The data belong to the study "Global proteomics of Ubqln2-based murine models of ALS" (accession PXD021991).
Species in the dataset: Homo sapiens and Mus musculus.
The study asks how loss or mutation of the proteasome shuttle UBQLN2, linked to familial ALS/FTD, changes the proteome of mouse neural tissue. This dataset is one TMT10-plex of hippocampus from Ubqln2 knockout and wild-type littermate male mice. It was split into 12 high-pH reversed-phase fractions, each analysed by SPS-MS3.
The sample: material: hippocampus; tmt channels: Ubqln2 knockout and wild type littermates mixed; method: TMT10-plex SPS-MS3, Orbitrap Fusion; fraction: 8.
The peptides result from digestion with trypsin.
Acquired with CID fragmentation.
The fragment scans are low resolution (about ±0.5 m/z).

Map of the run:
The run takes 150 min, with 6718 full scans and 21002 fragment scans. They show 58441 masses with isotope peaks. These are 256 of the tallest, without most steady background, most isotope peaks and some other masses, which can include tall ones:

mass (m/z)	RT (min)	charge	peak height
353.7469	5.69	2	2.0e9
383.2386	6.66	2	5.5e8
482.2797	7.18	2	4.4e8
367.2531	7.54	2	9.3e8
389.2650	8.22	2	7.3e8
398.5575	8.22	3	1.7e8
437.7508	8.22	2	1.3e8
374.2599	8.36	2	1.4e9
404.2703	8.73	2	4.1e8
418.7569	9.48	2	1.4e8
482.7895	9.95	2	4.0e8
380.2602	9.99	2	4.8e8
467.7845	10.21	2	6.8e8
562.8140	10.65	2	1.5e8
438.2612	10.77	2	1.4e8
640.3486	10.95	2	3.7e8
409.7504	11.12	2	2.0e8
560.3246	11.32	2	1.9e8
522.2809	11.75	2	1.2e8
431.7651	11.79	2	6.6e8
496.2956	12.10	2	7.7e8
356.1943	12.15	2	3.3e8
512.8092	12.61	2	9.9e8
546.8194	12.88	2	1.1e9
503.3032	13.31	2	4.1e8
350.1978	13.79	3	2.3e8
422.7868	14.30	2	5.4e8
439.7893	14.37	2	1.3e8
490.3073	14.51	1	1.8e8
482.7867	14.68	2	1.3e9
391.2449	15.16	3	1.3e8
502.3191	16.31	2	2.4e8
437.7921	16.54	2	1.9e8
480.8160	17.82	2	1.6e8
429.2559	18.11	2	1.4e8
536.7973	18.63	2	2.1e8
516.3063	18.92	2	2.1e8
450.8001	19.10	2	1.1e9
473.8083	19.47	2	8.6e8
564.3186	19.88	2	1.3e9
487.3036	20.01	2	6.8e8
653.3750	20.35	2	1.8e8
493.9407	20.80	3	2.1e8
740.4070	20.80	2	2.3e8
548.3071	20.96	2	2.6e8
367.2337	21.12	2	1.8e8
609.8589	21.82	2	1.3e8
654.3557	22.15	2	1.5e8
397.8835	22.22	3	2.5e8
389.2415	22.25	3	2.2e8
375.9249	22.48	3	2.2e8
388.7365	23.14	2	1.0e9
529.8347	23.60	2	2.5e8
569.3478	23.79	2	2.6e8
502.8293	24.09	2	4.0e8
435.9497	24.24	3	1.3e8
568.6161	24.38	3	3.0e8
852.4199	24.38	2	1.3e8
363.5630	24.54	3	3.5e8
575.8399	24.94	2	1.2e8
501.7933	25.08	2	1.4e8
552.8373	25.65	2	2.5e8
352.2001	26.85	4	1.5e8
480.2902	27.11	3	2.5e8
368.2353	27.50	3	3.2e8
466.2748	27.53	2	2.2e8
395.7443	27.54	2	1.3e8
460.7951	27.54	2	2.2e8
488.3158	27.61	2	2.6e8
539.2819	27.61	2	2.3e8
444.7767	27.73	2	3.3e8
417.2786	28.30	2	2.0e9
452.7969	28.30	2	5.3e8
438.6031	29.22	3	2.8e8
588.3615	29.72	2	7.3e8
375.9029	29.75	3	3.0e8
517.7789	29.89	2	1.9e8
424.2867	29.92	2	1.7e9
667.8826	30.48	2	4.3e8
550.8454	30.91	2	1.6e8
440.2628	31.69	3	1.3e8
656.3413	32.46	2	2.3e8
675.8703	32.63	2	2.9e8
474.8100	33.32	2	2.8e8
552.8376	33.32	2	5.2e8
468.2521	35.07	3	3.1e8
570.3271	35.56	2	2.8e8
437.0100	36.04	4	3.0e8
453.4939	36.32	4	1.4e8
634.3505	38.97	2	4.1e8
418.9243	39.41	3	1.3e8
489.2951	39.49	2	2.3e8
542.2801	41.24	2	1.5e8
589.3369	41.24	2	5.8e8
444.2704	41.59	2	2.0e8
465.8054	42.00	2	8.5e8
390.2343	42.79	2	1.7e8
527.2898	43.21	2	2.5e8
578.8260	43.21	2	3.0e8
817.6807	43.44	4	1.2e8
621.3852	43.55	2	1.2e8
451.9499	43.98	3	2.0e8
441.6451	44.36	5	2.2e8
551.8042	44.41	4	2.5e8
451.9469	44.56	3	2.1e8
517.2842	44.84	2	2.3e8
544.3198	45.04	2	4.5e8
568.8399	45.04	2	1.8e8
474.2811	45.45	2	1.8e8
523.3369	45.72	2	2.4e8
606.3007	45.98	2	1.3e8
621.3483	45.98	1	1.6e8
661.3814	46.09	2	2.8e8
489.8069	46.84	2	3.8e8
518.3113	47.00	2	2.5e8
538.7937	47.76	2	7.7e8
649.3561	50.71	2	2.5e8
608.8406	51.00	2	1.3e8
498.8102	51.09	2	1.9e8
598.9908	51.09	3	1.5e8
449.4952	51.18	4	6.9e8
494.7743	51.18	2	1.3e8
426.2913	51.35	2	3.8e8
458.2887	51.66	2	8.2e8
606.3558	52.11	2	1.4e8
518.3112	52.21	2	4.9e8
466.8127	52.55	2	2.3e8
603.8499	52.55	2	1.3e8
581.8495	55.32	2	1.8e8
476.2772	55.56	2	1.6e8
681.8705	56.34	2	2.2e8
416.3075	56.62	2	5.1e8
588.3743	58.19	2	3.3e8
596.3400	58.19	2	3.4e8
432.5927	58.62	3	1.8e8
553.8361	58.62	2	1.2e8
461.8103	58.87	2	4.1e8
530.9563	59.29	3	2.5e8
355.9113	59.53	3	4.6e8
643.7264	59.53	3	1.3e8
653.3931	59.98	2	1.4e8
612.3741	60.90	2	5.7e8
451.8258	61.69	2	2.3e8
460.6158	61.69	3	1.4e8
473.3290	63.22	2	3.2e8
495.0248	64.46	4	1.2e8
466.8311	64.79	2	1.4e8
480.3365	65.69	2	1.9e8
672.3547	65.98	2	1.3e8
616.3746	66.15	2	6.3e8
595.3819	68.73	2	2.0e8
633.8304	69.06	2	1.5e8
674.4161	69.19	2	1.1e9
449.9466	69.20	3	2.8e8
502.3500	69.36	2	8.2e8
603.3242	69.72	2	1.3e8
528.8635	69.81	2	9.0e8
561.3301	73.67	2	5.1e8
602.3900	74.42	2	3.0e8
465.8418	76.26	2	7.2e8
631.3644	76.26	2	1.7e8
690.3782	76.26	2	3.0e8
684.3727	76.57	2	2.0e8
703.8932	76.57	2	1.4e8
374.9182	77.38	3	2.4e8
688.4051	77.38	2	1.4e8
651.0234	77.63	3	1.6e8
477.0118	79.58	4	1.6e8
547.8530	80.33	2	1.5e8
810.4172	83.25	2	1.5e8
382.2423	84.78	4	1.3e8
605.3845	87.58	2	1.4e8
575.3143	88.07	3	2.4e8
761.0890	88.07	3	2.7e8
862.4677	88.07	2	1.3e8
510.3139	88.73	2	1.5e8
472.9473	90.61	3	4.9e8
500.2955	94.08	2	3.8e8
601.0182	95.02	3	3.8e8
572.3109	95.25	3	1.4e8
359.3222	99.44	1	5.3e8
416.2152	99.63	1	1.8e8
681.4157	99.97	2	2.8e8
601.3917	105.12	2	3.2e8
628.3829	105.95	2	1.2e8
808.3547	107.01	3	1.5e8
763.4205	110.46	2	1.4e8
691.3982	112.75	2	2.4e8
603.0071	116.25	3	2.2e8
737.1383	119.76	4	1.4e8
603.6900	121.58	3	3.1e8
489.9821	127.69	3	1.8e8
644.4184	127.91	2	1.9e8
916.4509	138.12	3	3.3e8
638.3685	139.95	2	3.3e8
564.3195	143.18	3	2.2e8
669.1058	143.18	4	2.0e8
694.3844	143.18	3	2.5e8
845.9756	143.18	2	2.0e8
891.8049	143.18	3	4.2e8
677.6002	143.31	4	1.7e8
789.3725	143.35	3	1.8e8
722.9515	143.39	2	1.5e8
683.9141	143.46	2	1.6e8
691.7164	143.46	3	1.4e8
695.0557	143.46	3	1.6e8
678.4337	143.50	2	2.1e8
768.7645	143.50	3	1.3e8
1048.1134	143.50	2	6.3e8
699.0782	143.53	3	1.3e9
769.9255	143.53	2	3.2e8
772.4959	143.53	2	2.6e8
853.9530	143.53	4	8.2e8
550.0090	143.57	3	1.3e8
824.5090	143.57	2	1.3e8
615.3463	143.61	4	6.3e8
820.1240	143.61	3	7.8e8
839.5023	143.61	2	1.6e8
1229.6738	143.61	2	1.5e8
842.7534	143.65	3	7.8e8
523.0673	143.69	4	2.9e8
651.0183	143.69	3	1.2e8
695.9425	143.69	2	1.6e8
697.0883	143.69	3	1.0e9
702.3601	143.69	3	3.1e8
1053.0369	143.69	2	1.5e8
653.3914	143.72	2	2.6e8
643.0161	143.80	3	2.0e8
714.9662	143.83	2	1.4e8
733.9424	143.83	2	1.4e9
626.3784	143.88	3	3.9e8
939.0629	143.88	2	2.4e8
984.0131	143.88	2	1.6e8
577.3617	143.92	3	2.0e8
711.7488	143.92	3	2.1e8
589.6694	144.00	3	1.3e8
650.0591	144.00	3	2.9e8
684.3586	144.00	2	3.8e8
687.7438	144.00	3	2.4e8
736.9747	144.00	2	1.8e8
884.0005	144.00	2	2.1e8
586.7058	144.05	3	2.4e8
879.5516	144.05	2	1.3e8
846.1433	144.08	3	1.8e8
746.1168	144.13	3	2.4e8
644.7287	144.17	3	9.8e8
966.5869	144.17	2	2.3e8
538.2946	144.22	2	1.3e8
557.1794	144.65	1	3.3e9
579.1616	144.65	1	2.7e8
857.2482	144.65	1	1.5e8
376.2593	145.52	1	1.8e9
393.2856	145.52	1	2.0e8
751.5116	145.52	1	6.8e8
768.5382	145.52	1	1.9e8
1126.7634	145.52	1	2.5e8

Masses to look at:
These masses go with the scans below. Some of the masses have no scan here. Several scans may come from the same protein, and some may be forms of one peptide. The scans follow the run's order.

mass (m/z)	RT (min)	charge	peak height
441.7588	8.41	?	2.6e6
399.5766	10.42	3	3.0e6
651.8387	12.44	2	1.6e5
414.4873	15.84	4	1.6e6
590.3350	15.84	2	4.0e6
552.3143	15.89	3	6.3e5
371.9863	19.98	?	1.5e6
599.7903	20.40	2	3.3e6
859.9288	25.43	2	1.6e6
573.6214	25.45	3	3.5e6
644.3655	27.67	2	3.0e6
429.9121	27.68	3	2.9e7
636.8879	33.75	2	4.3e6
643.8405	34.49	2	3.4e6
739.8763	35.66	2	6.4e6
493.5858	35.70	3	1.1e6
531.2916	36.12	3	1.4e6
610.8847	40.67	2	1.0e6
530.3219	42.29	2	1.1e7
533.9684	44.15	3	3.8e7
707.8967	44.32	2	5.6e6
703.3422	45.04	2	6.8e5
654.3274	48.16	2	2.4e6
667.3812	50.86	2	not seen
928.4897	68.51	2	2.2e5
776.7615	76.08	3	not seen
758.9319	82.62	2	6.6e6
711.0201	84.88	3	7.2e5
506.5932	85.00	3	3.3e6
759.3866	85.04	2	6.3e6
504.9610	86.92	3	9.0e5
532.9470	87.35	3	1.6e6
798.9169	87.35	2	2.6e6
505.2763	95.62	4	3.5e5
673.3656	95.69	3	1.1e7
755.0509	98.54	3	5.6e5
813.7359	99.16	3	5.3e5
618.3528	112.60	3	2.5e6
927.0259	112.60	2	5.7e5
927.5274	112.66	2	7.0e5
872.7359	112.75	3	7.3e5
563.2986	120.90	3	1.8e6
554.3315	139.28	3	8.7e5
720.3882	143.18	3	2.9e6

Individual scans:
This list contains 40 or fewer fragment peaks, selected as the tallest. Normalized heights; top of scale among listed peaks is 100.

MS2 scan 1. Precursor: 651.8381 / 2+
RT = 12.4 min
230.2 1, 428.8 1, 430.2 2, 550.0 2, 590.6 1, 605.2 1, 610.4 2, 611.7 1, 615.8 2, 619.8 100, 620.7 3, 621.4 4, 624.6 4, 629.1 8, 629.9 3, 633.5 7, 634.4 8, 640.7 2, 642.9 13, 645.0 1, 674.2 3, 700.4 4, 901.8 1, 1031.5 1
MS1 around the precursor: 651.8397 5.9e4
Candidate: [+229.1629]-AAQEAPSM[+15.9949]PR
Confidence: 90%
Protein: 2-aminoethanethiol dioxygenase (Ado, A0AA74KTB8)
Fragment annotation:
m/z 629.1: b4
m/z 629.9: b4 iso1
m/z 642.9: precursor-H2O++
m/z 674.2: y6
m/z 700.4: b5
m/z 1031.5: b8

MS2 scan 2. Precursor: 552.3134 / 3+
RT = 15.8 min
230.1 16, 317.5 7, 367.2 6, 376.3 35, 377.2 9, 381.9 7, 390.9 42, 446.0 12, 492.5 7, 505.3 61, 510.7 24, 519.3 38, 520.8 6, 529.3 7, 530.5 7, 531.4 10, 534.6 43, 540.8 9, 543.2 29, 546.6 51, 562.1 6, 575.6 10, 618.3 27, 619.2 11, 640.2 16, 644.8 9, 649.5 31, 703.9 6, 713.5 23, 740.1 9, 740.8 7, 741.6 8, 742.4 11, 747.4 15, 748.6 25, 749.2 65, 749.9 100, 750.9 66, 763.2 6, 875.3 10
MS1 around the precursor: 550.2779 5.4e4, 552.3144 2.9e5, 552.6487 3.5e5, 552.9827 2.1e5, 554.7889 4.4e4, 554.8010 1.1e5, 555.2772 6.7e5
Candidate: [+229.1629]-HRQEQELEK[+229.1629]
Confidence: 99%
Protein: Histone deacetylase 4 (Hdac4, Q6NZM9)
Fragment annotation:
m/z 367.2: b1
m/z 376.3: y1
m/z 377.2: y1 iso1
m/z 381.9: b4-H2O++
m/z 390.9: b4++
m/z 505.3: y2
m/z 510.7: b6-NH3++ or b6-H2O++
m/z 519.3: b6++
m/z 546.6: precursor-H2O+++
m/z 618.3: y3
m/z 619.2: y3 iso1
m/z 640.2: b8++
m/z 644.8: y8++
m/z 747.4: y4

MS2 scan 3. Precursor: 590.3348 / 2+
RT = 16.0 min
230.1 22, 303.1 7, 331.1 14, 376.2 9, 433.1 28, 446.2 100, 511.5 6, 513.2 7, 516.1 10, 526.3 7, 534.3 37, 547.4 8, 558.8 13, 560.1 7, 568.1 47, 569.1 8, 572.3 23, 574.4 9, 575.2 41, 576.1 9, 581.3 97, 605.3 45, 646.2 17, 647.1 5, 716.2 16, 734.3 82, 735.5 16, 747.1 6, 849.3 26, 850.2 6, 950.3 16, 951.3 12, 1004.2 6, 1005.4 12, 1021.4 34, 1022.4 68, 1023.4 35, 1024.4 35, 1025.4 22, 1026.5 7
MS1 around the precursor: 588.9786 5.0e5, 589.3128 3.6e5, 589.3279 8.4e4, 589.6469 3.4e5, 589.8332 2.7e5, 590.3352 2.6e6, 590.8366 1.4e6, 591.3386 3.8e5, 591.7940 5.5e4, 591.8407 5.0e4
Candidate: [+229.1629]-TDEATGK[+229.1629]
Confidence: 99%
Protein: Secretogranin-3 (Scg3, P47867)
Fragment annotation:
m/z 331.1: b1
m/z 376.2: y1
m/z 433.1: y2
m/z 446.2: b2
m/z 534.3: y3
m/z 575.2: b3
m/z 576.1: b3 iso1
m/z 581.3: precursor-H2O++
m/z 605.3: y4
m/z 646.2: b4
m/z 647.1: b4 iso1
m/z 716.2: y5-H2O
m/z 734.3: y5
m/z 735.5: y5 iso1
m/z 849.3: y6
m/z 850.2: y6 iso1

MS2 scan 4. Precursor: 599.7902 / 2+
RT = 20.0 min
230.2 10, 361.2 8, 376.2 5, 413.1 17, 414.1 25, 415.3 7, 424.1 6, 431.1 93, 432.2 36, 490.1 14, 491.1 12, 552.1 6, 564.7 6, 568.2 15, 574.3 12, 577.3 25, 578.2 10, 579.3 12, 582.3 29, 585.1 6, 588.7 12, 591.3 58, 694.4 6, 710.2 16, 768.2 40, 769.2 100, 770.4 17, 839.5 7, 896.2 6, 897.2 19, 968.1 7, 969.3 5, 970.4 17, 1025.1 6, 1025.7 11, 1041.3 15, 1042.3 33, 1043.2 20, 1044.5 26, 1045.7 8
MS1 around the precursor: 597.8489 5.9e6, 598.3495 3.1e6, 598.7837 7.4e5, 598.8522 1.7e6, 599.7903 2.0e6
Candidate: [+229.1629]-MEYDQAGR
Confidence: 95%
Protein: Teneurin-4 (Tenm4, Q3UHK6)
Fragment annotation:
m/z 361.2: b1
m/z 413.1: y4-H2O
m/z 414.1: y4-NH3
m/z 415.3: y4-NH3 iso1
m/z 431.1: y4
m/z 432.2: y4 iso1
m/z 490.1: b2
m/z 768.2: b4
m/z 896.2: b5

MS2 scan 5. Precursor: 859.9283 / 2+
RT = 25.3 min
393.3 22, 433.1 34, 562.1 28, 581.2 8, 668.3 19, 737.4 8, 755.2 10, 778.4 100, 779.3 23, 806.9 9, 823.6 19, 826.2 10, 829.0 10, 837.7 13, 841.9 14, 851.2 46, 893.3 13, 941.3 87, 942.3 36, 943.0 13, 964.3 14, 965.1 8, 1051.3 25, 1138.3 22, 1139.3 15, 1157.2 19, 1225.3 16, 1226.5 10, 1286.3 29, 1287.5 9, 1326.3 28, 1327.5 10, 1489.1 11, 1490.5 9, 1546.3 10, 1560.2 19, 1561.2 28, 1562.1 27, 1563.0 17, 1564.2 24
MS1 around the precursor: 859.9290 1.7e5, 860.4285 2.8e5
Candidate: [+229.1629]-YTSSSADSEEGK[+229.1629]
Confidence: 99%
Protein: Teneurin-4 (Tenm4, Q3UHK6)
Fragment annotation:
m/z 433.1: y2
m/z 562.1: y3
m/z 581.2: b3
m/z 668.3: b4
m/z 755.2: b5
m/z 778.4: y5
m/z 779.3: y5 iso1
m/z 826.2: b6
m/z 851.2: precursor-H2O++
m/z 893.3: y6
m/z 941.3: b7
m/z 942.3: b7 iso1
m/z 964.3: y7
m/z 1051.3: y8
m/z 1138.3: y9
m/z 1157.2: b9
m/z 1225.3: y10
m/z 1286.3: b10
m/z 1287.5: b10 iso1
m/z 1326.3: y11

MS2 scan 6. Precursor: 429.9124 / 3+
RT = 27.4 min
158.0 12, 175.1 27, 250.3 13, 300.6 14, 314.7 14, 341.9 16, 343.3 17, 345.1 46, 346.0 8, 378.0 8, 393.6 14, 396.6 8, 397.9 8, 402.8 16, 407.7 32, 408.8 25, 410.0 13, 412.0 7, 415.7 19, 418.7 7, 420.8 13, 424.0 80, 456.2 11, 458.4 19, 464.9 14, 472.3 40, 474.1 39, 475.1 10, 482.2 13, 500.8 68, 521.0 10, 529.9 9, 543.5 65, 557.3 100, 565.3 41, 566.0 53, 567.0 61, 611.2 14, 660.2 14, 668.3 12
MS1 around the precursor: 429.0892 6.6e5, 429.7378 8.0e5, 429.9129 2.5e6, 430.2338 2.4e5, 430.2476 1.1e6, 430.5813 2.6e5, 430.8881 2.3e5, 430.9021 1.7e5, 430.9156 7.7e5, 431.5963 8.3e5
Candidate: [+229.1629]-LREGEEGLR
Confidence: 99%
Protein: Teneurin-4 (Tenm4, Q3UHK6)
Fragment annotation:
m/z 158.0: y1-NH3
m/z 175.1: y1
m/z 250.3: b2++
m/z 314.7: b3++
m/z 343.3: b4++ or b1
m/z 345.1: y3
m/z 407.7: b5++
m/z 424.0: precursor-H2O+++
m/z 456.2: y4-H2O
m/z 472.3: b6++
m/z 474.1: y4
m/z 475.1: y4 iso1
m/z 482.2: b2-NH3
m/z 500.8: b7++
m/z 557.3: b8++
m/z 611.2: b3-NH3
m/z 660.2: y6
m/z 668.3: b4-NH3

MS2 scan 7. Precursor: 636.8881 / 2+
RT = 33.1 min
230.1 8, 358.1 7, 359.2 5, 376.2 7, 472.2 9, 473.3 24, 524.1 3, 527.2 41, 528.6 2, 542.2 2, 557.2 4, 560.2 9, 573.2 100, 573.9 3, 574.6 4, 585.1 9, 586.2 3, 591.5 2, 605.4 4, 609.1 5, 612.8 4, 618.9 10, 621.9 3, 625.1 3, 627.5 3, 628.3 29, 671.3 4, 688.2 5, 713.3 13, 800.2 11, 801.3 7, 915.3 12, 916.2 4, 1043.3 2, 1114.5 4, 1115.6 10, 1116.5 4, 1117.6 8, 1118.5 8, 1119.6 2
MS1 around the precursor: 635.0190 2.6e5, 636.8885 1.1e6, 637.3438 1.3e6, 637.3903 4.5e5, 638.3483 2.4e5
Candidate: [+229.1629]-QNLQSPK[+229.1629]
Confidence: 99%
Protein: Nitric oxide synthase 1 (Nos1, Q9Z0J4)
Fragment annotation:
m/z 376.2: y1
m/z 472.2: b2
m/z 473.3: y2
m/z 542.2: y3-H2O
m/z 557.2: a3
m/z 560.2: y3
m/z 585.1: b3
m/z 586.2: b3 iso1
m/z 671.3: y4-NH3
m/z 688.2: y4
m/z 713.3: b4
m/z 800.2: b5
m/z 915.3: y6
m/z 916.2: y6 iso1

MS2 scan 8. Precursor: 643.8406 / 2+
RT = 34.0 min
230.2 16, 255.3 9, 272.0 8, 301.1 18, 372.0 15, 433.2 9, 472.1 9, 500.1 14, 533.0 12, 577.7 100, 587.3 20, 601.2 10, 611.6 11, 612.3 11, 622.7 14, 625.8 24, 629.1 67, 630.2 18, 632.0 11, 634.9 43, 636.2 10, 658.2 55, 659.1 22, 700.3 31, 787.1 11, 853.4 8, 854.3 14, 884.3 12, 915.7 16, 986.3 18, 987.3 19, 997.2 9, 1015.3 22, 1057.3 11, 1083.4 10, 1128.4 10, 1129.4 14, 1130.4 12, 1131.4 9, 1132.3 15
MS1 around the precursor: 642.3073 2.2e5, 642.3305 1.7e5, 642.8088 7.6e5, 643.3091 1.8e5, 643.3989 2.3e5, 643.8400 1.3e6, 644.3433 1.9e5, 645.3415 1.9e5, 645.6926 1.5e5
Against scan 1, the neutral mass is about 16.00 Da lighter. Shared peaks include that scan's b4 and b5. Shifted by that mass: scan 1's b8 to 1015.3, y6 to 658.2.
Candidate: [+229.1629]-AAQEAPSMPR
Confidence: 99%
Protein: 2-aminoethanethiol dioxygenase (Ado, A0AA74KTB8)
Fragment annotation:
m/z 272.0: y2
m/z 301.1: b1
m/z 372.0: b2
m/z 472.1: a3
m/z 500.1: b3
m/z 587.3: y5
m/z 601.2: a4
m/z 629.1: b4
m/z 630.2: b4 iso1
m/z 634.9: precursor-H2O++
m/z 658.2: y6
m/z 659.1: y6 iso1
m/z 700.3: b5
m/z 787.1: y7
m/z 884.3: b7
m/z 986.3: y9
m/z 997.2: b8-H2O
m/z 1015.3: b8

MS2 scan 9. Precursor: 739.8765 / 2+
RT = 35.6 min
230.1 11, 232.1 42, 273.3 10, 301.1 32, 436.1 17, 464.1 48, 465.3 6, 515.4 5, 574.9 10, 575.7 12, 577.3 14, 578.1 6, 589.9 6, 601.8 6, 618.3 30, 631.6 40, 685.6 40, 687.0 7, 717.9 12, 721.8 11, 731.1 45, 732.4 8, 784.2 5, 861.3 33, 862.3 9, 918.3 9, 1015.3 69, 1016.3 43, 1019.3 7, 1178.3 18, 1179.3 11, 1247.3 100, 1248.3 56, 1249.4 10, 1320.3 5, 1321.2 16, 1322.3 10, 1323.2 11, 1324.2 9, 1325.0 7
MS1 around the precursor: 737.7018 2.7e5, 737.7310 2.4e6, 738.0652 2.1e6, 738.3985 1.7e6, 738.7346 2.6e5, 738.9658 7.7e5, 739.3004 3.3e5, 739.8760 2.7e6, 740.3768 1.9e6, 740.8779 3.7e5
Candidate: [+229.1629]-AYPGNEGTIDGR
Confidence: 99%
Protein: Uncharacterized protein KIAA0930 homolog (Q3UE31)
Fragment annotation:
m/z 232.1: y2
m/z 301.1: b1
m/z 436.1: a2
m/z 464.1: b2
m/z 589.9: y11++
m/z 618.3: b4 or y6
m/z 731.1: precursor-H2O++
m/z 732.4: b5
m/z 861.3: y8
m/z 862.3: y8 iso1
m/z 918.3: y9 or b7
m/z 1015.3: y10
m/z 1016.3: y10 iso1
m/z 1019.3: b8
m/z 1178.3: y11
m/z 1179.3: y11 iso1

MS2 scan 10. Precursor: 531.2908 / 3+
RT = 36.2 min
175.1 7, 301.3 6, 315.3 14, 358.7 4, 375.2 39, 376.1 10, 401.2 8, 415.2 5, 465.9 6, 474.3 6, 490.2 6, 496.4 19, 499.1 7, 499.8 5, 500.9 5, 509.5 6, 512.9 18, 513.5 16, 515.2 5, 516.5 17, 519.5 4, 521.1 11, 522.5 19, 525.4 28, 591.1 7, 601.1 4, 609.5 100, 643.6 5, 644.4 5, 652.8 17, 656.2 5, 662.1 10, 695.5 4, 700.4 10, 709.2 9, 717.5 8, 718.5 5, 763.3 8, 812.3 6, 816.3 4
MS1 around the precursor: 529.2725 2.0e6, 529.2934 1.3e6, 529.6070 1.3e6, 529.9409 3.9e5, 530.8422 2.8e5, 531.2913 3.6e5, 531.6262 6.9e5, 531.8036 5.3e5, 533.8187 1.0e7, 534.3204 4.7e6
Candidate: [+229.1629]-RNESLTATDSLR
Confidence: 99%
Protein: SH3 and PX domain-containing protein 2A (Sh3pxd2a, O89032)
Fragment annotation:
m/z 175.1: y1
m/z 315.3: b3++
m/z 358.7: b4++
m/z 375.2: y3
m/z 376.1: y3 iso1
m/z 415.2: b5++
m/z 465.9: b6++
m/z 490.2: y4
m/z 525.4: precursor-H2O+++
m/z 591.1: y5
m/z 609.5: b9++
m/z 652.8: b10++
m/z 662.1: y6
m/z 700.4: b11-H2O++
m/z 709.2: b11++
m/z 763.3: y7
m/z 812.3: b5-NH3

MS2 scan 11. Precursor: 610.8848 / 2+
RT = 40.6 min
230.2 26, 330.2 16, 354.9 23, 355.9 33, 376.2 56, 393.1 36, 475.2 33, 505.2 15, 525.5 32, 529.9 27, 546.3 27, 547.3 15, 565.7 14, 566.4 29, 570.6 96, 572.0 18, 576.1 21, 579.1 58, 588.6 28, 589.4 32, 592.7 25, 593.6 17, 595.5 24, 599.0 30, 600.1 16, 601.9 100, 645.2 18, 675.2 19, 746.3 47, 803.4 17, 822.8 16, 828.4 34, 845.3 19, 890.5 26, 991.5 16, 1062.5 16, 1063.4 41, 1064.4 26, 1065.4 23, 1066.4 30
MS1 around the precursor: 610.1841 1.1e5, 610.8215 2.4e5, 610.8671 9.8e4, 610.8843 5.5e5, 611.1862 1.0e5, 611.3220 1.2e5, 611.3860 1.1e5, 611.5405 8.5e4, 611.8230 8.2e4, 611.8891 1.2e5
Candidate: [+229.1629]-TSGTVAVK[+229.1629]
Confidence: 99%
Protein: SH3 and PX domain-containing protein 2A (Sh3pxd2a, O89032)
Fragment annotation:
m/z 376.2: y1
m/z 475.2: b3 or y2
m/z 546.3: y3
m/z 576.1: b4
m/z 601.9: precursor-H2O++
m/z 675.2: b5
m/z 746.3: y5 or b6
m/z 803.4: y6
m/z 845.3: b7
m/z 890.5: y7

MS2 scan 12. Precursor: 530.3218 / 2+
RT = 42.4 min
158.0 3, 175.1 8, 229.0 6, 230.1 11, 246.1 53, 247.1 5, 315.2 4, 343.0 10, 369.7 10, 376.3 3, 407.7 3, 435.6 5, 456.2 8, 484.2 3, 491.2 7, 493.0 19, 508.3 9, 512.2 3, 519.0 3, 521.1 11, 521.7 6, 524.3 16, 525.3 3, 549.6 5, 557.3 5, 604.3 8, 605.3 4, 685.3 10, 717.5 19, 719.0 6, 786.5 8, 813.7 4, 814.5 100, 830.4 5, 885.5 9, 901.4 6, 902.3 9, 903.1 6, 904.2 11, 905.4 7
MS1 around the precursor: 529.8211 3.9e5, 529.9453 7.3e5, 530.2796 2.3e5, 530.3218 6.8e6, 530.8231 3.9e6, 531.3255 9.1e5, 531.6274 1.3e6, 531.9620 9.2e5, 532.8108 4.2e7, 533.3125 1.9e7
Candidate: [+229.1629]-LLTQEAR
Confidence: 98%
Protein: Teneurin-4 (Tenm4, Q3UHK6)
Fragment annotation:
m/z 158.0: y1-NH3
m/z 175.1: y1
m/z 229.0: y2-NH3
m/z 246.1: y2
m/z 315.2: a1
m/z 343.0: b1
m/z 456.2: b2
m/z 521.1: precursor-H2O++
m/z 557.3: b3
m/z 604.3: y5
m/z 605.3: y5 iso1
m/z 685.3: b4
m/z 717.5: y6
m/z 786.5: a5
m/z 814.5: b5
m/z 885.5: b6

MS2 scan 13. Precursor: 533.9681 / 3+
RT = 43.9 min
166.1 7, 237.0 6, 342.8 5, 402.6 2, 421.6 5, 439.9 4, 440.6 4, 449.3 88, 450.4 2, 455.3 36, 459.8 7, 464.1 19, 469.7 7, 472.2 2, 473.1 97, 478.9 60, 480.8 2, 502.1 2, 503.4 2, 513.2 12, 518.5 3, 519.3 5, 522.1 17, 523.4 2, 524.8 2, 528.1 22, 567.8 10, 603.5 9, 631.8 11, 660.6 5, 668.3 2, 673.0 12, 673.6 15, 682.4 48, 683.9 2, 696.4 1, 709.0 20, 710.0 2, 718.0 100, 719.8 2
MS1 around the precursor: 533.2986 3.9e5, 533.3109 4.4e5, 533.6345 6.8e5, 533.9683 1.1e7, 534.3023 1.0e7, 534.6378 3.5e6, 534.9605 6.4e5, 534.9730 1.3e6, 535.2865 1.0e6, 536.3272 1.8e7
Candidate: [+229.1629]-PK[+229.1629]PHSEAGTAF
Confidence: 99%
Protein: Pyruvate kinase PKM (Pkm, P52480)
Fragment annotation:
m/z 166.1: y1
m/z 237.0: y2
m/z 342.8: b2++
m/z 455.3: b9+++
m/z 459.8: b4++
m/z 503.4: b5++
m/z 528.1: precursor-H2O+++
m/z 567.8: b6++
m/z 603.5: b7++
m/z 631.8: b8++
m/z 673.6: b9-H2O++
m/z 682.4: b9++ or y7
m/z 709.0: b10-H2O++
m/z 718.0: b10++

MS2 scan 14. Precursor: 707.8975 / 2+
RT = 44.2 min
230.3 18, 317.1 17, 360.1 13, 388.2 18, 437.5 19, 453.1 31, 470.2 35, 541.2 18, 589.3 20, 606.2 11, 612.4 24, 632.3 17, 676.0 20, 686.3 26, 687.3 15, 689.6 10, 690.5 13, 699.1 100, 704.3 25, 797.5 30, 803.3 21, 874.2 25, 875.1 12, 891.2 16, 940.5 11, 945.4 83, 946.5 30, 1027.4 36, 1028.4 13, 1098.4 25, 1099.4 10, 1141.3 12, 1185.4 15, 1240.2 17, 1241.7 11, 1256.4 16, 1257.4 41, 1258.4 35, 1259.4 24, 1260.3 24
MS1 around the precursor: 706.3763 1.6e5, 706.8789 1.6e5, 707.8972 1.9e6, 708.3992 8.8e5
Candidate: [+229.1629]-SASNDVAAPVVR
Confidence: 99%
Protein: Neurotrimin (Ntm, Q99PJ0)
Fragment annotation:
m/z 317.1: b1
m/z 360.1: a2
m/z 388.2: b2
m/z 470.2: y4
m/z 541.2: y5
m/z 589.3: b4
m/z 612.4: y6
m/z 686.3: b5-H2O
m/z 699.1: precursor-H2O++
m/z 704.3: b5
m/z 803.3: b6
m/z 940.5: y9
m/z 945.4: b8
m/z 946.5: b8 iso1
m/z 1027.4: y10
m/z 1028.4: y10 iso1
m/z 1098.4: y11
m/z 1099.4: y11 iso1

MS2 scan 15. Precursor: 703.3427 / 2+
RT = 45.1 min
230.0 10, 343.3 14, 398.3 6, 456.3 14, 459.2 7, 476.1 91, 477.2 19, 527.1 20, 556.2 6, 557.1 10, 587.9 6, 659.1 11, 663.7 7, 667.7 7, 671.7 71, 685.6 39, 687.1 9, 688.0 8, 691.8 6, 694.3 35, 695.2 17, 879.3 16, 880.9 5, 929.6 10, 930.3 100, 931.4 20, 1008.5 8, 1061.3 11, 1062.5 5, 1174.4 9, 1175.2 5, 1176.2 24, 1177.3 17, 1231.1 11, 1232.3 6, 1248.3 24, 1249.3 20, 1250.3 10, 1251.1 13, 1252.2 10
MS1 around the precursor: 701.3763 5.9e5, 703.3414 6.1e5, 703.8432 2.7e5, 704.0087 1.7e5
Candidate: [+229.1629]-PAEC[+57.0215]QDMLGR
Confidence: 99%
Protein: AP-4 complex subunit beta-1 (Ap4b1, Q9WV76)
Fragment annotation:
m/z 398.3: b2
m/z 459.2: y4-NH3
m/z 476.1: y4
m/z 477.2: y4 iso1
m/z 527.1: b3
m/z 659.1: a4
m/z 687.1: b4
m/z 694.3: precursor-H2O++
m/z 879.3: y7
m/z 930.3: b6
m/z 931.4: b6 iso1
m/z 1008.5: y8
m/z 1061.3: b7
m/z 1174.4: b8
m/z 1175.2: b8 iso1

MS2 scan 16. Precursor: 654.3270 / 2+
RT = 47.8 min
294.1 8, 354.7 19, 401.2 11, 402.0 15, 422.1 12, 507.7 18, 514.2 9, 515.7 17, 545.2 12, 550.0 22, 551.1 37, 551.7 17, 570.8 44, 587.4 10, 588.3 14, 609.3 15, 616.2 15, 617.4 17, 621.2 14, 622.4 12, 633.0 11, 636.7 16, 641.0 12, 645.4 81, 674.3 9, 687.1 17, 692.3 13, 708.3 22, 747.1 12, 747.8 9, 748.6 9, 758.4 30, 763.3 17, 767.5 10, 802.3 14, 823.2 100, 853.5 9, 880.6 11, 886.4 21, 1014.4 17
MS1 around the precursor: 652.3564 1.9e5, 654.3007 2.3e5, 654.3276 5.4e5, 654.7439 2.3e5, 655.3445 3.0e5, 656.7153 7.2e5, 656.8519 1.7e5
Candidate: [+229.1629]-SDIAAAQQSGM
Confidence: 99%
Protein: Septin 8 (Septin8, B1AQZ0)
Fragment annotation:
m/z 294.1: y3
m/z 422.1: y4
m/z 545.2: b3
m/z 550.0: y5
m/z 588.3: a4
m/z 616.2: b4
m/z 621.2: y6
m/z 645.4: precursor-H2O++
m/z 692.3: y7
m/z 758.4: b6
m/z 763.3: y8
m/z 886.4: b7
m/z 1014.4: b8

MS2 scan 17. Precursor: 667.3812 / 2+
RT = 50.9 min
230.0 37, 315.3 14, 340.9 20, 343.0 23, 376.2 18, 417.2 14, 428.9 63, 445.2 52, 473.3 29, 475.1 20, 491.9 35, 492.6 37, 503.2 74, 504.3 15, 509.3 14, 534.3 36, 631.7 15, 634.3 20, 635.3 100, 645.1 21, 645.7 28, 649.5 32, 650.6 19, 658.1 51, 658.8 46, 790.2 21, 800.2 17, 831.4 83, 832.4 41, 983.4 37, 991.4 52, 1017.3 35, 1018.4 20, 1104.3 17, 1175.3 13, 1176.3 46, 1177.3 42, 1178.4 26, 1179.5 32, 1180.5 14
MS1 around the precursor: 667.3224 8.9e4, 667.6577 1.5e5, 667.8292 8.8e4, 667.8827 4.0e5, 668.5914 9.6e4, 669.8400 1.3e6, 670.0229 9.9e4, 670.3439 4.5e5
Candidate: [+229.1629]-LC[+57.0215]PAETGK[+229.1629]
Confidence: 90%
Protein: Microtubule-associated serine/threonine-protein kinase 4 (Mast4, Q811L6)
Fragment annotation:
m/z 315.3: a1
m/z 343.0: b1
m/z 376.2: y1
m/z 475.1: a2
m/z 503.2: b2
m/z 504.3: b2 iso1
m/z 534.3: y3
m/z 658.1: precursor-H2O++
m/z 800.2: b5
m/z 831.4: y6
m/z 832.4: y6 iso1
m/z 991.4: y7

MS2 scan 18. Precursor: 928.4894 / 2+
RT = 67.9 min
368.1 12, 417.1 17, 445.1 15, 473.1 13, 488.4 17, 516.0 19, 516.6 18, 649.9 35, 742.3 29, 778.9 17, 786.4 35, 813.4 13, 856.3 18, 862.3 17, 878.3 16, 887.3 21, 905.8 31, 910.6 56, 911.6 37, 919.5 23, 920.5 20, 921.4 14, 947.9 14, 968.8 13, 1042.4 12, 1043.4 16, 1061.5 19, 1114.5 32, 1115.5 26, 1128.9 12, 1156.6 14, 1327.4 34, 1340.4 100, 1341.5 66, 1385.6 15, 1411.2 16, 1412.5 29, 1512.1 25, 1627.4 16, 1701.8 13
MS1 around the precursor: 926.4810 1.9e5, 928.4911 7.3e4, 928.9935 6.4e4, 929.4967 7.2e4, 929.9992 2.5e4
Candidate: [+229.1629]-NTAPEAQESGLPSGLR
Confidence: 90%
Protein: Ankyrin repeat domain 34A (Ankrd34a, B2RW11)
Fragment annotation:
m/z 417.1: a2
m/z 445.1: b2
m/z 488.4: a3
m/z 516.0: b3
m/z 742.3: b5
m/z 786.4: y8
m/z 813.4: b6
m/z 919.5: precursor-H2O++
m/z 1042.4: a8
m/z 1043.4: y10
m/z 1114.5: y11
m/z 1115.5: y11 iso1
m/z 1327.4: b11
m/z 1340.4: y13
m/z 1341.5: y13 iso1

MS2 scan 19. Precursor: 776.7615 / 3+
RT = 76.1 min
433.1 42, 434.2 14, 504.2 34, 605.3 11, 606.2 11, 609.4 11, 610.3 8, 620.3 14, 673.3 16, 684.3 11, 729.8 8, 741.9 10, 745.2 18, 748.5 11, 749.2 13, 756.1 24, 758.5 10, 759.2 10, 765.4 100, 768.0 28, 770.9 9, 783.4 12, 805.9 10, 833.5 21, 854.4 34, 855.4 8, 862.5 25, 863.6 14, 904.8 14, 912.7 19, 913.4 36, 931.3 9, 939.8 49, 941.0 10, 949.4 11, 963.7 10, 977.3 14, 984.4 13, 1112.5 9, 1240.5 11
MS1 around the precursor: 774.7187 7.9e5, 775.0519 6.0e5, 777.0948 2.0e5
Candidate: [+229.1629]-LQQALAEQQQQNNTAGK[+229.1629]
Confidence: 99%
Protein: Mediator of RNA polymerase II transcription subunit 31 (Med31, Q9CXU1)
Fragment annotation:
m/z 433.1: y2
m/z 434.2: y2 iso1
m/z 504.2: y3
m/z 605.3: y4
m/z 609.4: y9++
m/z 620.3: b9++
m/z 673.3: y10++
m/z 684.3: b10++
m/z 729.8: y11-NH3++
m/z 748.5: b11++
m/z 765.4: b5-H2O
m/z 770.9: precursor-H2O+++
m/z 783.4: b5
m/z 805.9: b12++
m/z 833.5: y6
m/z 854.4: b6
m/z 855.4: b6 iso1
m/z 862.5: b13++
m/z 913.4: b14++
m/z 939.8: b15-H2O++
m/z 977.3: b16++

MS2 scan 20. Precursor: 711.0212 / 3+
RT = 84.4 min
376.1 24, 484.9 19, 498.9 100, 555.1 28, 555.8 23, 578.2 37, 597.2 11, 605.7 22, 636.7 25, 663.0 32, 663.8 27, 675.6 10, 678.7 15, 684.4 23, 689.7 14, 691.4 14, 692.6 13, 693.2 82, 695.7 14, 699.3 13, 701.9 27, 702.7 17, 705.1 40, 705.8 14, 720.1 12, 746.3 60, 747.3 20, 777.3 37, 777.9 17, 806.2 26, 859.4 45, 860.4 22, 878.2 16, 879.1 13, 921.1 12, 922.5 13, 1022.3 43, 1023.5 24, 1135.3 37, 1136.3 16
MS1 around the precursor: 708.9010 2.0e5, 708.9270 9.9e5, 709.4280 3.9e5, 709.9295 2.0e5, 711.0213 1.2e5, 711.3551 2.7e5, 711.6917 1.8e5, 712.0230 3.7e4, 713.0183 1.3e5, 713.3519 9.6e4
Candidate: [+229.1629]-VASGSDLHLTDIDSDSNR
Confidence: 99%
Protein: Unconventional myosin-XVIIIa (Myo18a, Q9JMH9)
Fragment annotation:
m/z 376.1: y3
m/z 498.9: b8++
m/z 555.1: b9++
m/z 578.2: y5
m/z 605.7: b10++
m/z 636.7: y11++
m/z 663.0: b11++
m/z 684.4: y12-H2O++
m/z 693.2: y6
m/z 705.1: precursor-H2O+++
m/z 720.1: b12++
m/z 746.3: b6
m/z 747.3: b6 iso1
m/z 777.3: b13++
m/z 806.2: y7
m/z 859.4: b7
m/z 860.4: b7 iso1
m/z 878.2: b15++
m/z 1022.3: y9
m/z 1135.3: y10
m/z 1136.3: y10 iso1

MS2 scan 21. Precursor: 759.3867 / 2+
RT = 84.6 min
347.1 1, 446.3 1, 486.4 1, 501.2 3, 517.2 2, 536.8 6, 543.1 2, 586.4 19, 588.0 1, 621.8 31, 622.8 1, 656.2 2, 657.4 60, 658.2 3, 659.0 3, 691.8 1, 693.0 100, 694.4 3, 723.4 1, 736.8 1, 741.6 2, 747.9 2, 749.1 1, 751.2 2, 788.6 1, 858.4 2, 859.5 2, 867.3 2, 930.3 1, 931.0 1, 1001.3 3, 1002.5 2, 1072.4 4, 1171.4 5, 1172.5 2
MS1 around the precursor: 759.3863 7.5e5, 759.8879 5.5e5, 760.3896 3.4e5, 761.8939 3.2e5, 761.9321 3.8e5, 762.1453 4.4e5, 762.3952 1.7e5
Candidate: [+229.1629]-DAETAAAAAAVAAAD
Confidence: 90%
Protein: Protein stum homolog (Stum, Q0VBF8)
Fragment annotation:
m/z 586.4: b11++
m/z 859.5: b7
m/z 1001.3: b9
m/z 1072.4: b10
m/z 1171.4: b11
m/z 1172.5: b11 iso1

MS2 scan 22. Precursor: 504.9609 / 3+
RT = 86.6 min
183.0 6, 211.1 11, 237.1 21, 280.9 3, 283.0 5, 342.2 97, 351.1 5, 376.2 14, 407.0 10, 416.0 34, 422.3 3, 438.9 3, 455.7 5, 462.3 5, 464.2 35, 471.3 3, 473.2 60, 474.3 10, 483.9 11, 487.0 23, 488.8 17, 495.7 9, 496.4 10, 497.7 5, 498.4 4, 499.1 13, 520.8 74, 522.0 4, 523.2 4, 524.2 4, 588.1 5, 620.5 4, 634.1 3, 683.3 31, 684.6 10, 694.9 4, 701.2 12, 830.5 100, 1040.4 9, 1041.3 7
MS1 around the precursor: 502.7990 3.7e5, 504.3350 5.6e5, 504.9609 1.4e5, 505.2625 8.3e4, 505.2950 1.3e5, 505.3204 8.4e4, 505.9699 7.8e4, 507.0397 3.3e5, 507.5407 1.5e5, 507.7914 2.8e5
Candidate: [+229.1629]-DENLEPLPK[+229.1629]
Confidence: 99%
Protein: Membrane-associated guanylate kinase, WW and PDZ domain-containing protein 3 (Magi3, Q9EQJ9)
Fragment annotation:
m/z 237.1: y2++
m/z 342.2: y4++
m/z 351.1: b4++
m/z 376.2: y1
m/z 416.0: b5++
m/z 464.2: b6++
m/z 473.2: y2
m/z 474.3: y2 iso1
m/z 499.1: precursor-H2O+++
m/z 520.8: b7++
m/z 588.1: b3
m/z 683.3: y4
m/z 701.2: b4
m/z 1040.4: b7
m/z 1041.3: b7 iso1

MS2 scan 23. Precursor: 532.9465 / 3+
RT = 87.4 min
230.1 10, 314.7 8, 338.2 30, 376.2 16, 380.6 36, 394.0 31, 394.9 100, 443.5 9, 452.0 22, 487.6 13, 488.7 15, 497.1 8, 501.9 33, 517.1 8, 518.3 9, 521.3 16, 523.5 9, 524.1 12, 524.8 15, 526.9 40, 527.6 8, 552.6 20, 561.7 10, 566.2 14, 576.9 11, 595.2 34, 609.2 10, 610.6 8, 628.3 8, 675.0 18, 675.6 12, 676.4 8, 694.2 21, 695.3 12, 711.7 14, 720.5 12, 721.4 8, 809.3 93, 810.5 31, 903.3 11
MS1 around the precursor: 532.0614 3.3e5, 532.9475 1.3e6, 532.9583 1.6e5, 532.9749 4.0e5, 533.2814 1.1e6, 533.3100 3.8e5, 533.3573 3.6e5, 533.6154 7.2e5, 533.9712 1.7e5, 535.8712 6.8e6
Candidate: [+229.1629]-AIM[+15.9949]NLDVEQYR
Confidence: 99%
Protein: Glycerol-3-phosphate dehydrogenase, mitochondrial (Gpd2, Q64521)
Fragment annotation:
m/z 338.2: y2
m/z 394.9: b5++
m/z 443.5: b6-H2O++
m/z 452.0: b6++
m/z 501.9: b7++
m/z 526.9: precursor-H2O+++
m/z 566.2: b8++
m/z 595.2: y4
m/z 676.4: y5-H2O
m/z 694.2: y5
m/z 695.3: y5 iso1
m/z 711.7: b10++
m/z 809.3: y6
m/z 810.5: y6 iso1
m/z 903.3: b6

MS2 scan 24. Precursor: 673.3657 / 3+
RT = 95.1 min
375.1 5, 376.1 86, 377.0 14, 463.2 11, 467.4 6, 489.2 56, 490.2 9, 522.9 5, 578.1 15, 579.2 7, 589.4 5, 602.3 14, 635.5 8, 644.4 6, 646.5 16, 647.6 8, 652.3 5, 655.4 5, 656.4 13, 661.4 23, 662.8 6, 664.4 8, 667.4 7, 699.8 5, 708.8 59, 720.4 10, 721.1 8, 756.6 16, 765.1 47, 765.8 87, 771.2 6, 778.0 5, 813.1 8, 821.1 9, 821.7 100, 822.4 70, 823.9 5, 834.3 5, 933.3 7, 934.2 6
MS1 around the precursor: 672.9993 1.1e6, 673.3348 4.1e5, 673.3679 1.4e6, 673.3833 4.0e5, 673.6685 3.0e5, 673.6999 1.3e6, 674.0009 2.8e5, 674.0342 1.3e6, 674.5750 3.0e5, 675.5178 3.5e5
Candidate: [+229.1629]-ANLQDSGEQDELLK[+229.1629]
Confidence: 90%
Protein: Nitric oxide synthase 1 (Nos1, Q9Z0J4)
Fragment annotation:
m/z 376.1: y1
m/z 377.0: y1 iso1
m/z 489.2: y2
m/z 490.2: y2 iso1
m/z 522.9: b8++
m/z 602.3: y3
m/z 635.5: b10-H2O++
m/z 644.4: b10++
m/z 656.4: b4
m/z 667.4: precursor-H2O+++
m/z 699.8: b11-H2O++
m/z 708.8: b11++
m/z 765.8: b12++
m/z 771.2: b5
m/z 821.7: b13++

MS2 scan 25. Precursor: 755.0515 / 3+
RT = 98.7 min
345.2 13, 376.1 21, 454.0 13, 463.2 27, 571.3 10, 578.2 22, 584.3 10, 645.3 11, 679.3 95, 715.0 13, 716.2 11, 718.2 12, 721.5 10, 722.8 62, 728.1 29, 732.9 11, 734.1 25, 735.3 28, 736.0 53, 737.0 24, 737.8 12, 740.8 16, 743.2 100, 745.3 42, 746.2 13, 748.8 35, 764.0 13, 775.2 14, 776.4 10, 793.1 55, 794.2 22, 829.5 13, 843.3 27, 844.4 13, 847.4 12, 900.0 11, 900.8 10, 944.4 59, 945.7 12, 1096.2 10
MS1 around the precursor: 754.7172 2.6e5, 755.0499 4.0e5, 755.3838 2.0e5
Candidate: no confident match

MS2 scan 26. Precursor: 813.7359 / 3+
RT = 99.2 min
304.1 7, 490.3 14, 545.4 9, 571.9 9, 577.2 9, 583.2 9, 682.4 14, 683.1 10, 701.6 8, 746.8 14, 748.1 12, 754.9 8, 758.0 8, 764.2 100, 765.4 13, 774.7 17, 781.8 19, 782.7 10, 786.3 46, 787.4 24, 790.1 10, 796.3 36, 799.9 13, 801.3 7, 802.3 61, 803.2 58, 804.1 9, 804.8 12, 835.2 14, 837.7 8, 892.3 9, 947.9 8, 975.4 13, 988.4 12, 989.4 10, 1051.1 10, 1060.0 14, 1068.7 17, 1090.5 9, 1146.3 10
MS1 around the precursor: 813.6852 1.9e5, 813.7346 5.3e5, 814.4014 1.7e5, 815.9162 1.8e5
Candidate: [+229.1629]-DMAQM[+15.9949]NDLQAQIEESNK[+229.1629]
Confidence: 50%
Competing matches: [+229.1629]-DM[+15.9949]AQMNDLQAQIEESNK[+229.1629], probability 40%
These differ only in where the modification sits.
Protein: Unconventional myosin-XVIIIa (Myo18a, Q9JMH9)
Fragment annotation, assuming the first:
m/z 490.3: y2
m/z 577.2: y3
m/z 583.2: b8++
m/z 682.4: b10++
m/z 801.3: y12-NH3++
m/z 975.4: b15++

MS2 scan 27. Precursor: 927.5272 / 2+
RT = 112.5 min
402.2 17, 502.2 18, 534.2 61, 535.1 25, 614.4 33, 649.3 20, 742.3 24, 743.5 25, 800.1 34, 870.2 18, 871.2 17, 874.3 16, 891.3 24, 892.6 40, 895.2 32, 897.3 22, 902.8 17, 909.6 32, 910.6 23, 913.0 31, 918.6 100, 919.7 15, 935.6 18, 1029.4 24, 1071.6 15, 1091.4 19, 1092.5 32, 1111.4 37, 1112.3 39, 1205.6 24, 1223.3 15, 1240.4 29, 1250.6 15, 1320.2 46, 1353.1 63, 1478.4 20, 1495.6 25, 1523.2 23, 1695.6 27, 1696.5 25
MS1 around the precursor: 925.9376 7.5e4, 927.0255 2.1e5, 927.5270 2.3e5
Candidate: [+229.1629]-TAVLQGYEIDASK[+229.1629] isolated at M+1
Confidence: 95%
Protein: Teneurin-4 (Tenm4, Q3UHK6)
Fragment annotation:
m/z 402.2: b2
m/z 534.2: y3
m/z 535.1: y3 iso1
m/z 614.4: b4
m/z 649.3: y4
m/z 742.3: b5
m/z 874.3: y6-NH3
m/z 891.3: y6
m/z 1091.4: b8
m/z 1111.4: y8

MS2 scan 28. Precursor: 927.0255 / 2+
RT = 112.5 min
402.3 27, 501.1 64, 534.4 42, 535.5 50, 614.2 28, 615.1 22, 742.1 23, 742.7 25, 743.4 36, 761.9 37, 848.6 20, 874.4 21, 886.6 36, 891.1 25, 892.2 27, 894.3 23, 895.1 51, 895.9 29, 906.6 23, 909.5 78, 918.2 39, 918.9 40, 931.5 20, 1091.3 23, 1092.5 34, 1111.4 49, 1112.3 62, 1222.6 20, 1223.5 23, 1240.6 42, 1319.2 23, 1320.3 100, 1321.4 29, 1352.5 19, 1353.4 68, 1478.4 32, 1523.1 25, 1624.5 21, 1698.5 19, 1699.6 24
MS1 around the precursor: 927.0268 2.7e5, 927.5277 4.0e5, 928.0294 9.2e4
Candidate: [+229.1629]-TAVLQGYEIDASK[+229.1629]
Confidence: 99%
Protein: Teneurin-4 (Tenm4, Q3UHK6)
Fragment annotation:
m/z 402.3: b2
m/z 501.1: b3
m/z 534.4: y3
m/z 614.2: b4
m/z 742.7: b5
m/z 761.9: y12++
m/z 874.4: y6-NH3
m/z 918.2: precursor-H2O++
m/z 918.9: precursor-NH3++
m/z 1091.3: b8
m/z 1111.4: y8
m/z 1222.6: y9-NH3
m/z 1352.5: y10

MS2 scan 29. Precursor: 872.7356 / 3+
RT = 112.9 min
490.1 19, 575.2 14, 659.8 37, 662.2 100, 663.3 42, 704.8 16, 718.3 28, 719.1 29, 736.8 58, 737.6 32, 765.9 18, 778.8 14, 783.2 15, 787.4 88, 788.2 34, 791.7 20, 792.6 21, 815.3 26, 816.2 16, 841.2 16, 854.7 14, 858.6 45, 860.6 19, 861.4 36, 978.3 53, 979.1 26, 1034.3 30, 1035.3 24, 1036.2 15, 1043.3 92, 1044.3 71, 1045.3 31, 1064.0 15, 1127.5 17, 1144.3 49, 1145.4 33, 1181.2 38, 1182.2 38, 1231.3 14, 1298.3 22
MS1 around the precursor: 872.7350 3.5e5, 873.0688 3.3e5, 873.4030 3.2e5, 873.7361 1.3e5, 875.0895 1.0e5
Candidate: [+229.1629]-MEPVELDTPGHFC[+57.0215]PDSPESSR
Confidence: 90%
Protein: Ankyrin repeat domain 34A (Ankrd34a, B2RW11)
Fragment annotation:
m/z 490.1: b2
m/z 575.2: y5
m/z 659.8: y11++
m/z 662.2: y6
m/z 663.3: y6 iso1
m/z 718.3: b11++
m/z 736.8: y13++
m/z 787.4: y14++
m/z 791.7: b12++
m/z 815.3: b5
m/z 816.2: b5 iso1
m/z 978.3: b15++
m/z 1034.3: y9
m/z 1035.3: y9 iso1
m/z 1043.3: b7
m/z 1044.3: b7 iso1
m/z 1064.0: y19++
m/z 1144.3: b8
m/z 1145.4: b8 iso1
m/z 1181.2: y10
m/z 1298.3: b10

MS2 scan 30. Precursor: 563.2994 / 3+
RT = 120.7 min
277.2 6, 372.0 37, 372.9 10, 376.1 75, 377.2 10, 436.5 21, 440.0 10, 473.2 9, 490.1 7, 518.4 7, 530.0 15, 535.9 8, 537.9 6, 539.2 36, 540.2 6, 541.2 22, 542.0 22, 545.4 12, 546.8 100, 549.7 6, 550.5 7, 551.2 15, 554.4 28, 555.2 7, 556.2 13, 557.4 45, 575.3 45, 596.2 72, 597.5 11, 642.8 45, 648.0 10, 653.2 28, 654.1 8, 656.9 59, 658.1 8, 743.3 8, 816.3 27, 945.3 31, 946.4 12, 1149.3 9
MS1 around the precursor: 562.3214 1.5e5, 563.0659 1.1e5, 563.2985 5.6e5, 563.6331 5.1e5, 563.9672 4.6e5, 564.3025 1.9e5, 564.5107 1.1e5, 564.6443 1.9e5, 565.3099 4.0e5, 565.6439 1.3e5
Candidate: [+229.1629]-FLYYEM[+15.9949]GYK[+229.1629]
Confidence: 99%
Protein: Glycerol-3-phosphate dehydrogenase, mitochondrial (Gpd2, Q64521)
Fragment annotation:
m/z 372.0: y4++
m/z 376.1: y1
m/z 436.5: y5++
m/z 473.2: b5++
m/z 490.1: b2
m/z 518.4: y6++
m/z 537.9: b6-H2O++
m/z 539.2: y2
m/z 540.2: y2 iso1
m/z 546.8: b6++
m/z 557.4: precursor-H2O+++
m/z 575.3: b7++
m/z 596.2: y3
m/z 653.2: b3
m/z 654.1: b3 iso1
m/z 656.9: b8++
m/z 743.3: y4
m/z 816.3: b4
m/z 945.3: b5
m/z 946.4: b5 iso1
m/z 1149.3: b7

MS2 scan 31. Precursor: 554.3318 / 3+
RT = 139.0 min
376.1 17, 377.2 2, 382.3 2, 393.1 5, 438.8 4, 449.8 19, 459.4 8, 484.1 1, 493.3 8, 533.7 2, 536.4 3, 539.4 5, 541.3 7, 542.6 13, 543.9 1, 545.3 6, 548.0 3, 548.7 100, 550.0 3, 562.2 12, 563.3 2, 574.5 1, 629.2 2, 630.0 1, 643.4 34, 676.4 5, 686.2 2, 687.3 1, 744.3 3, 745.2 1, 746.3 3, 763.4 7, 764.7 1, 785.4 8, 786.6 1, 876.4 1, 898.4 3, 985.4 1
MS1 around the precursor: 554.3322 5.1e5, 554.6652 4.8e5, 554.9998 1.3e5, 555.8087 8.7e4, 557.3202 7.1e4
Candidate: [+229.1629]-NTALGVISNWK[+229.1629]
Confidence: 99%
Protein: Nitric oxide synthase 1 (Nos1, Q9Z0J4)
Fragment annotation:
m/z 376.1: y1
m/z 377.2: y1 iso1
m/z 393.1: b6++
m/z 438.8: y5++
m/z 449.8: b7++
m/z 493.3: b8++
m/z 541.3: b9-H2O++
m/z 562.2: y2
m/z 563.3: y2 iso1
m/z 643.4: b10++
m/z 676.4: y3
m/z 746.3: y4-NH3
m/z 763.4: y4
m/z 785.4: b6
m/z 786.6: b6 iso1
m/z 876.4: y5
m/z 898.4: b7

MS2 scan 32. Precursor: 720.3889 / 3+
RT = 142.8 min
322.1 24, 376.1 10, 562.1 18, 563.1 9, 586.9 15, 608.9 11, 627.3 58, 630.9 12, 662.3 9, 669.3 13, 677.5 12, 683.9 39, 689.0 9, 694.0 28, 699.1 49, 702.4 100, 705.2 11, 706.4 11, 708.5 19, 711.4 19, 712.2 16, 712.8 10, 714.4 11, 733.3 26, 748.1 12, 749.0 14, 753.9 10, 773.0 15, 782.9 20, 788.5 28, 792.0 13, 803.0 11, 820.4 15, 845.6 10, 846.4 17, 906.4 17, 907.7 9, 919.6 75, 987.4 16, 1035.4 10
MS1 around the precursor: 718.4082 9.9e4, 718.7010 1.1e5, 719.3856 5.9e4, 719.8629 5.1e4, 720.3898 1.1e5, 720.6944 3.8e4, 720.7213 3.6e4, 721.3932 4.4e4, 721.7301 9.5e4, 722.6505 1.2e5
Candidate: [+229.1629]-GVTNMALAHEIVVTGDFR
Confidence: 99%
Protein: T-complex protein 11-like protein 1 (Tcp11l1, Q8BTG3)
Fragment annotation:
m/z 322.1: y2
m/z 586.9: y10++
m/z 627.3: b10++
m/z 683.9: b11++
m/z 733.3: b12++
m/z 782.9: b13++
m/z 906.4: y8
m/z 919.6: b16++
m/z 987.4: b8
m/z 1035.4: y9

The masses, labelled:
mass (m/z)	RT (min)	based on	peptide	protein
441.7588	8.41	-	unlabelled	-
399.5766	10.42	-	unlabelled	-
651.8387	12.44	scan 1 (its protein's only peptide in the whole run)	[+229.1629]-AAQEAPSM[+15.9949]PR	Ado (rests on one peptide)
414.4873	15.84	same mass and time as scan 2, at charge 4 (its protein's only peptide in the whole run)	[+229.1629]-HRQEQELEK[+229.1629]	Hdac4 (rests on one peptide)
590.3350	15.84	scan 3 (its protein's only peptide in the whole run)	[+229.1629]-TDEATGK[+229.1629]	Scg3 (rests on one peptide)
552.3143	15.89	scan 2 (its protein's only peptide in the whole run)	[+229.1629]-HRQEQELEK[+229.1629]	Hdac4 (rests on one peptide)
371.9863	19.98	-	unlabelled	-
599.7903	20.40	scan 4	[+229.1629]-MEYDQAGR	Tenm4
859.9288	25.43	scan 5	[+229.1629]-YTSSSADSEEGK[+229.1629]	Tenm4
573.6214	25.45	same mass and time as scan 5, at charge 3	[+229.1629]-YTSSSADSEEGK[+229.1629]	Tenm4
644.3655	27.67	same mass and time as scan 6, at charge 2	[+229.1629]-LREGEEGLR	Tenm4
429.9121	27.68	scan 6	[+229.1629]-LREGEEGLR	Tenm4
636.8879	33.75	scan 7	[+229.1629]-QNLQSPK[+229.1629]	Nos1
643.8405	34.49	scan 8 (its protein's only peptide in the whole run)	[+229.1629]-AAQEAPSMPR	Ado (rests on one peptide)
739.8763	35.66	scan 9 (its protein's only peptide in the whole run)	[+229.1629]-AYPGNEGTIDGR	Uncharacterized protein KIAA0930 homolog (Q3UE31) (rests on one peptide)
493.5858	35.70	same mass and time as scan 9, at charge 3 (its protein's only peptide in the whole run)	[+229.1629]-AYPGNEGTIDGR	Uncharacterized protein KIAA0930 homolog (Q3UE31) (rests on one peptide)
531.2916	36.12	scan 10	[+229.1629]-RNESLTATDSLR	Sh3pxd2a
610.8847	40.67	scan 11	[+229.1629]-TSGTVAVK[+229.1629]	Sh3pxd2a
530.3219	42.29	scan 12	[+229.1629]-LLTQEAR	Tenm4
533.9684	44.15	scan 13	[+229.1629]-PK[+229.1629]PHSEAGTAF	Pkm
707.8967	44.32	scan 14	[+229.1629]-SASNDVAAPVVR	Ntm
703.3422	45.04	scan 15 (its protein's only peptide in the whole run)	[+229.1629]-PAEC[+57.0215]QDMLGR	Ap4b1 (rests on one peptide)
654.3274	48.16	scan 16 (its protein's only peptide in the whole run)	[+229.1629]-SDIAAAQQSGM	Septin8 (rests on one peptide)
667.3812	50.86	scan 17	[+229.1629]-LC[+57.0215]PAETGK[+229.1629]	Mast4
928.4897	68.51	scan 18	[+229.1629]-NTAPEAQESGLPSGLR	Ankrd34a
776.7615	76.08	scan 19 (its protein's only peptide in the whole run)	[+229.1629]-LQQALAEQQQQNNTAGK[+229.1629]	Med31 (rests on one peptide)
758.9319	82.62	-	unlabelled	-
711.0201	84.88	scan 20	[+229.1629]-VASGSDLHLTDIDSDSNR	Myo18a
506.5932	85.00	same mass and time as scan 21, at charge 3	[+229.1629]-DAETAAAAAAVAAAD	Stum
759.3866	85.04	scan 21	[+229.1629]-DAETAAAAAAVAAAD	Stum
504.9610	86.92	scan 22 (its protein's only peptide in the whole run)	[+229.1629]-DENLEPLPK[+229.1629]	Magi3 (rests on one peptide)
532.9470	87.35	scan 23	[+229.1629]-AIM[+15.9949]NLDVEQYR	Gpd2
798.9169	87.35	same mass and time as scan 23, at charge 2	[+229.1629]-AIM[+15.9949]NLDVEQYR	Gpd2
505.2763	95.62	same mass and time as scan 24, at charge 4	[+229.1629]-ANLQDSGEQDELLK[+229.1629]	Nos1
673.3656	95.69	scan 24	[+229.1629]-ANLQDSGEQDELLK[+229.1629]	Nos1
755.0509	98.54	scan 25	unlabelled	-
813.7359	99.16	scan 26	[+229.1629]-DMAQM[+15.9949]NDLQAQIEESNK[+229.1629] (site uncertain)	Myo18a
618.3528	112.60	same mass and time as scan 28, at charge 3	[+229.1629]-TAVLQGYEIDASK[+229.1629]	Tenm4
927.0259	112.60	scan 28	[+229.1629]-TAVLQGYEIDASK[+229.1629]	Tenm4
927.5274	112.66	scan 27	[+229.1629]-TAVLQGYEIDASK[+229.1629] isolated at M+1	Tenm4
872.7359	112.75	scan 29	[+229.1629]-MEPVELDTPGHFC[+57.0215]PDSPESSR	Ankrd34a
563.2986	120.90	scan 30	[+229.1629]-FLYYEM[+15.9949]GYK[+229.1629]	Gpd2
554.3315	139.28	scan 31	[+229.1629]-NTALGVISNWK[+229.1629]	Nos1
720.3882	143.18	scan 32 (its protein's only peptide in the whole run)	[+229.1629]-GVTNMALAHEIVVTGDFR	Tcp11l1 (rests on one peptide)

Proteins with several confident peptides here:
- Scans 4, 5, 6, 12, 27 and 28: 5 peptides of Teneurin-4 (Tenm4, Q3UHK6). These scans cover residues 22-33, 504-510, 1157-1169, 1907-1914 and 2712-2720 of its 2771 residues.
- Scans 7, 24 and 31: 3 peptides of Nitric oxide synthase 1 (Nos1, Q9Z0J4). These scans cover residues 189-202, 1001-1007 and 1070-1080 of its 1429 residues.
- Scans 10 and 11: 2 peptides of SH3 and PX domain-containing protein 2A (Sh3pxd2a, O89032). These scans cover residues 951-958 and 990-1001 of its 1124 residues.
- Scans 18 and 29: 2 peptides of Ankyrin repeat domain 34A (Ankrd34a, B2RW11). These scans cover residues 314-329 and 335-355 of its 495 residues.
- Scans 20 and 26: 2 peptides of Unconventional myosin-XVIIIa (Myo18a, Q9JMH9). These scans cover residues 70-87 and 1768-1784 of its 2050 residues.
- Scans 23 and 30: 2 peptides of Glycerol-3-phosphate dehydrogenase, mitochondrial (Gpd2, Q64521). These scans cover residues 125-135 and 598-606 of its 727 residues.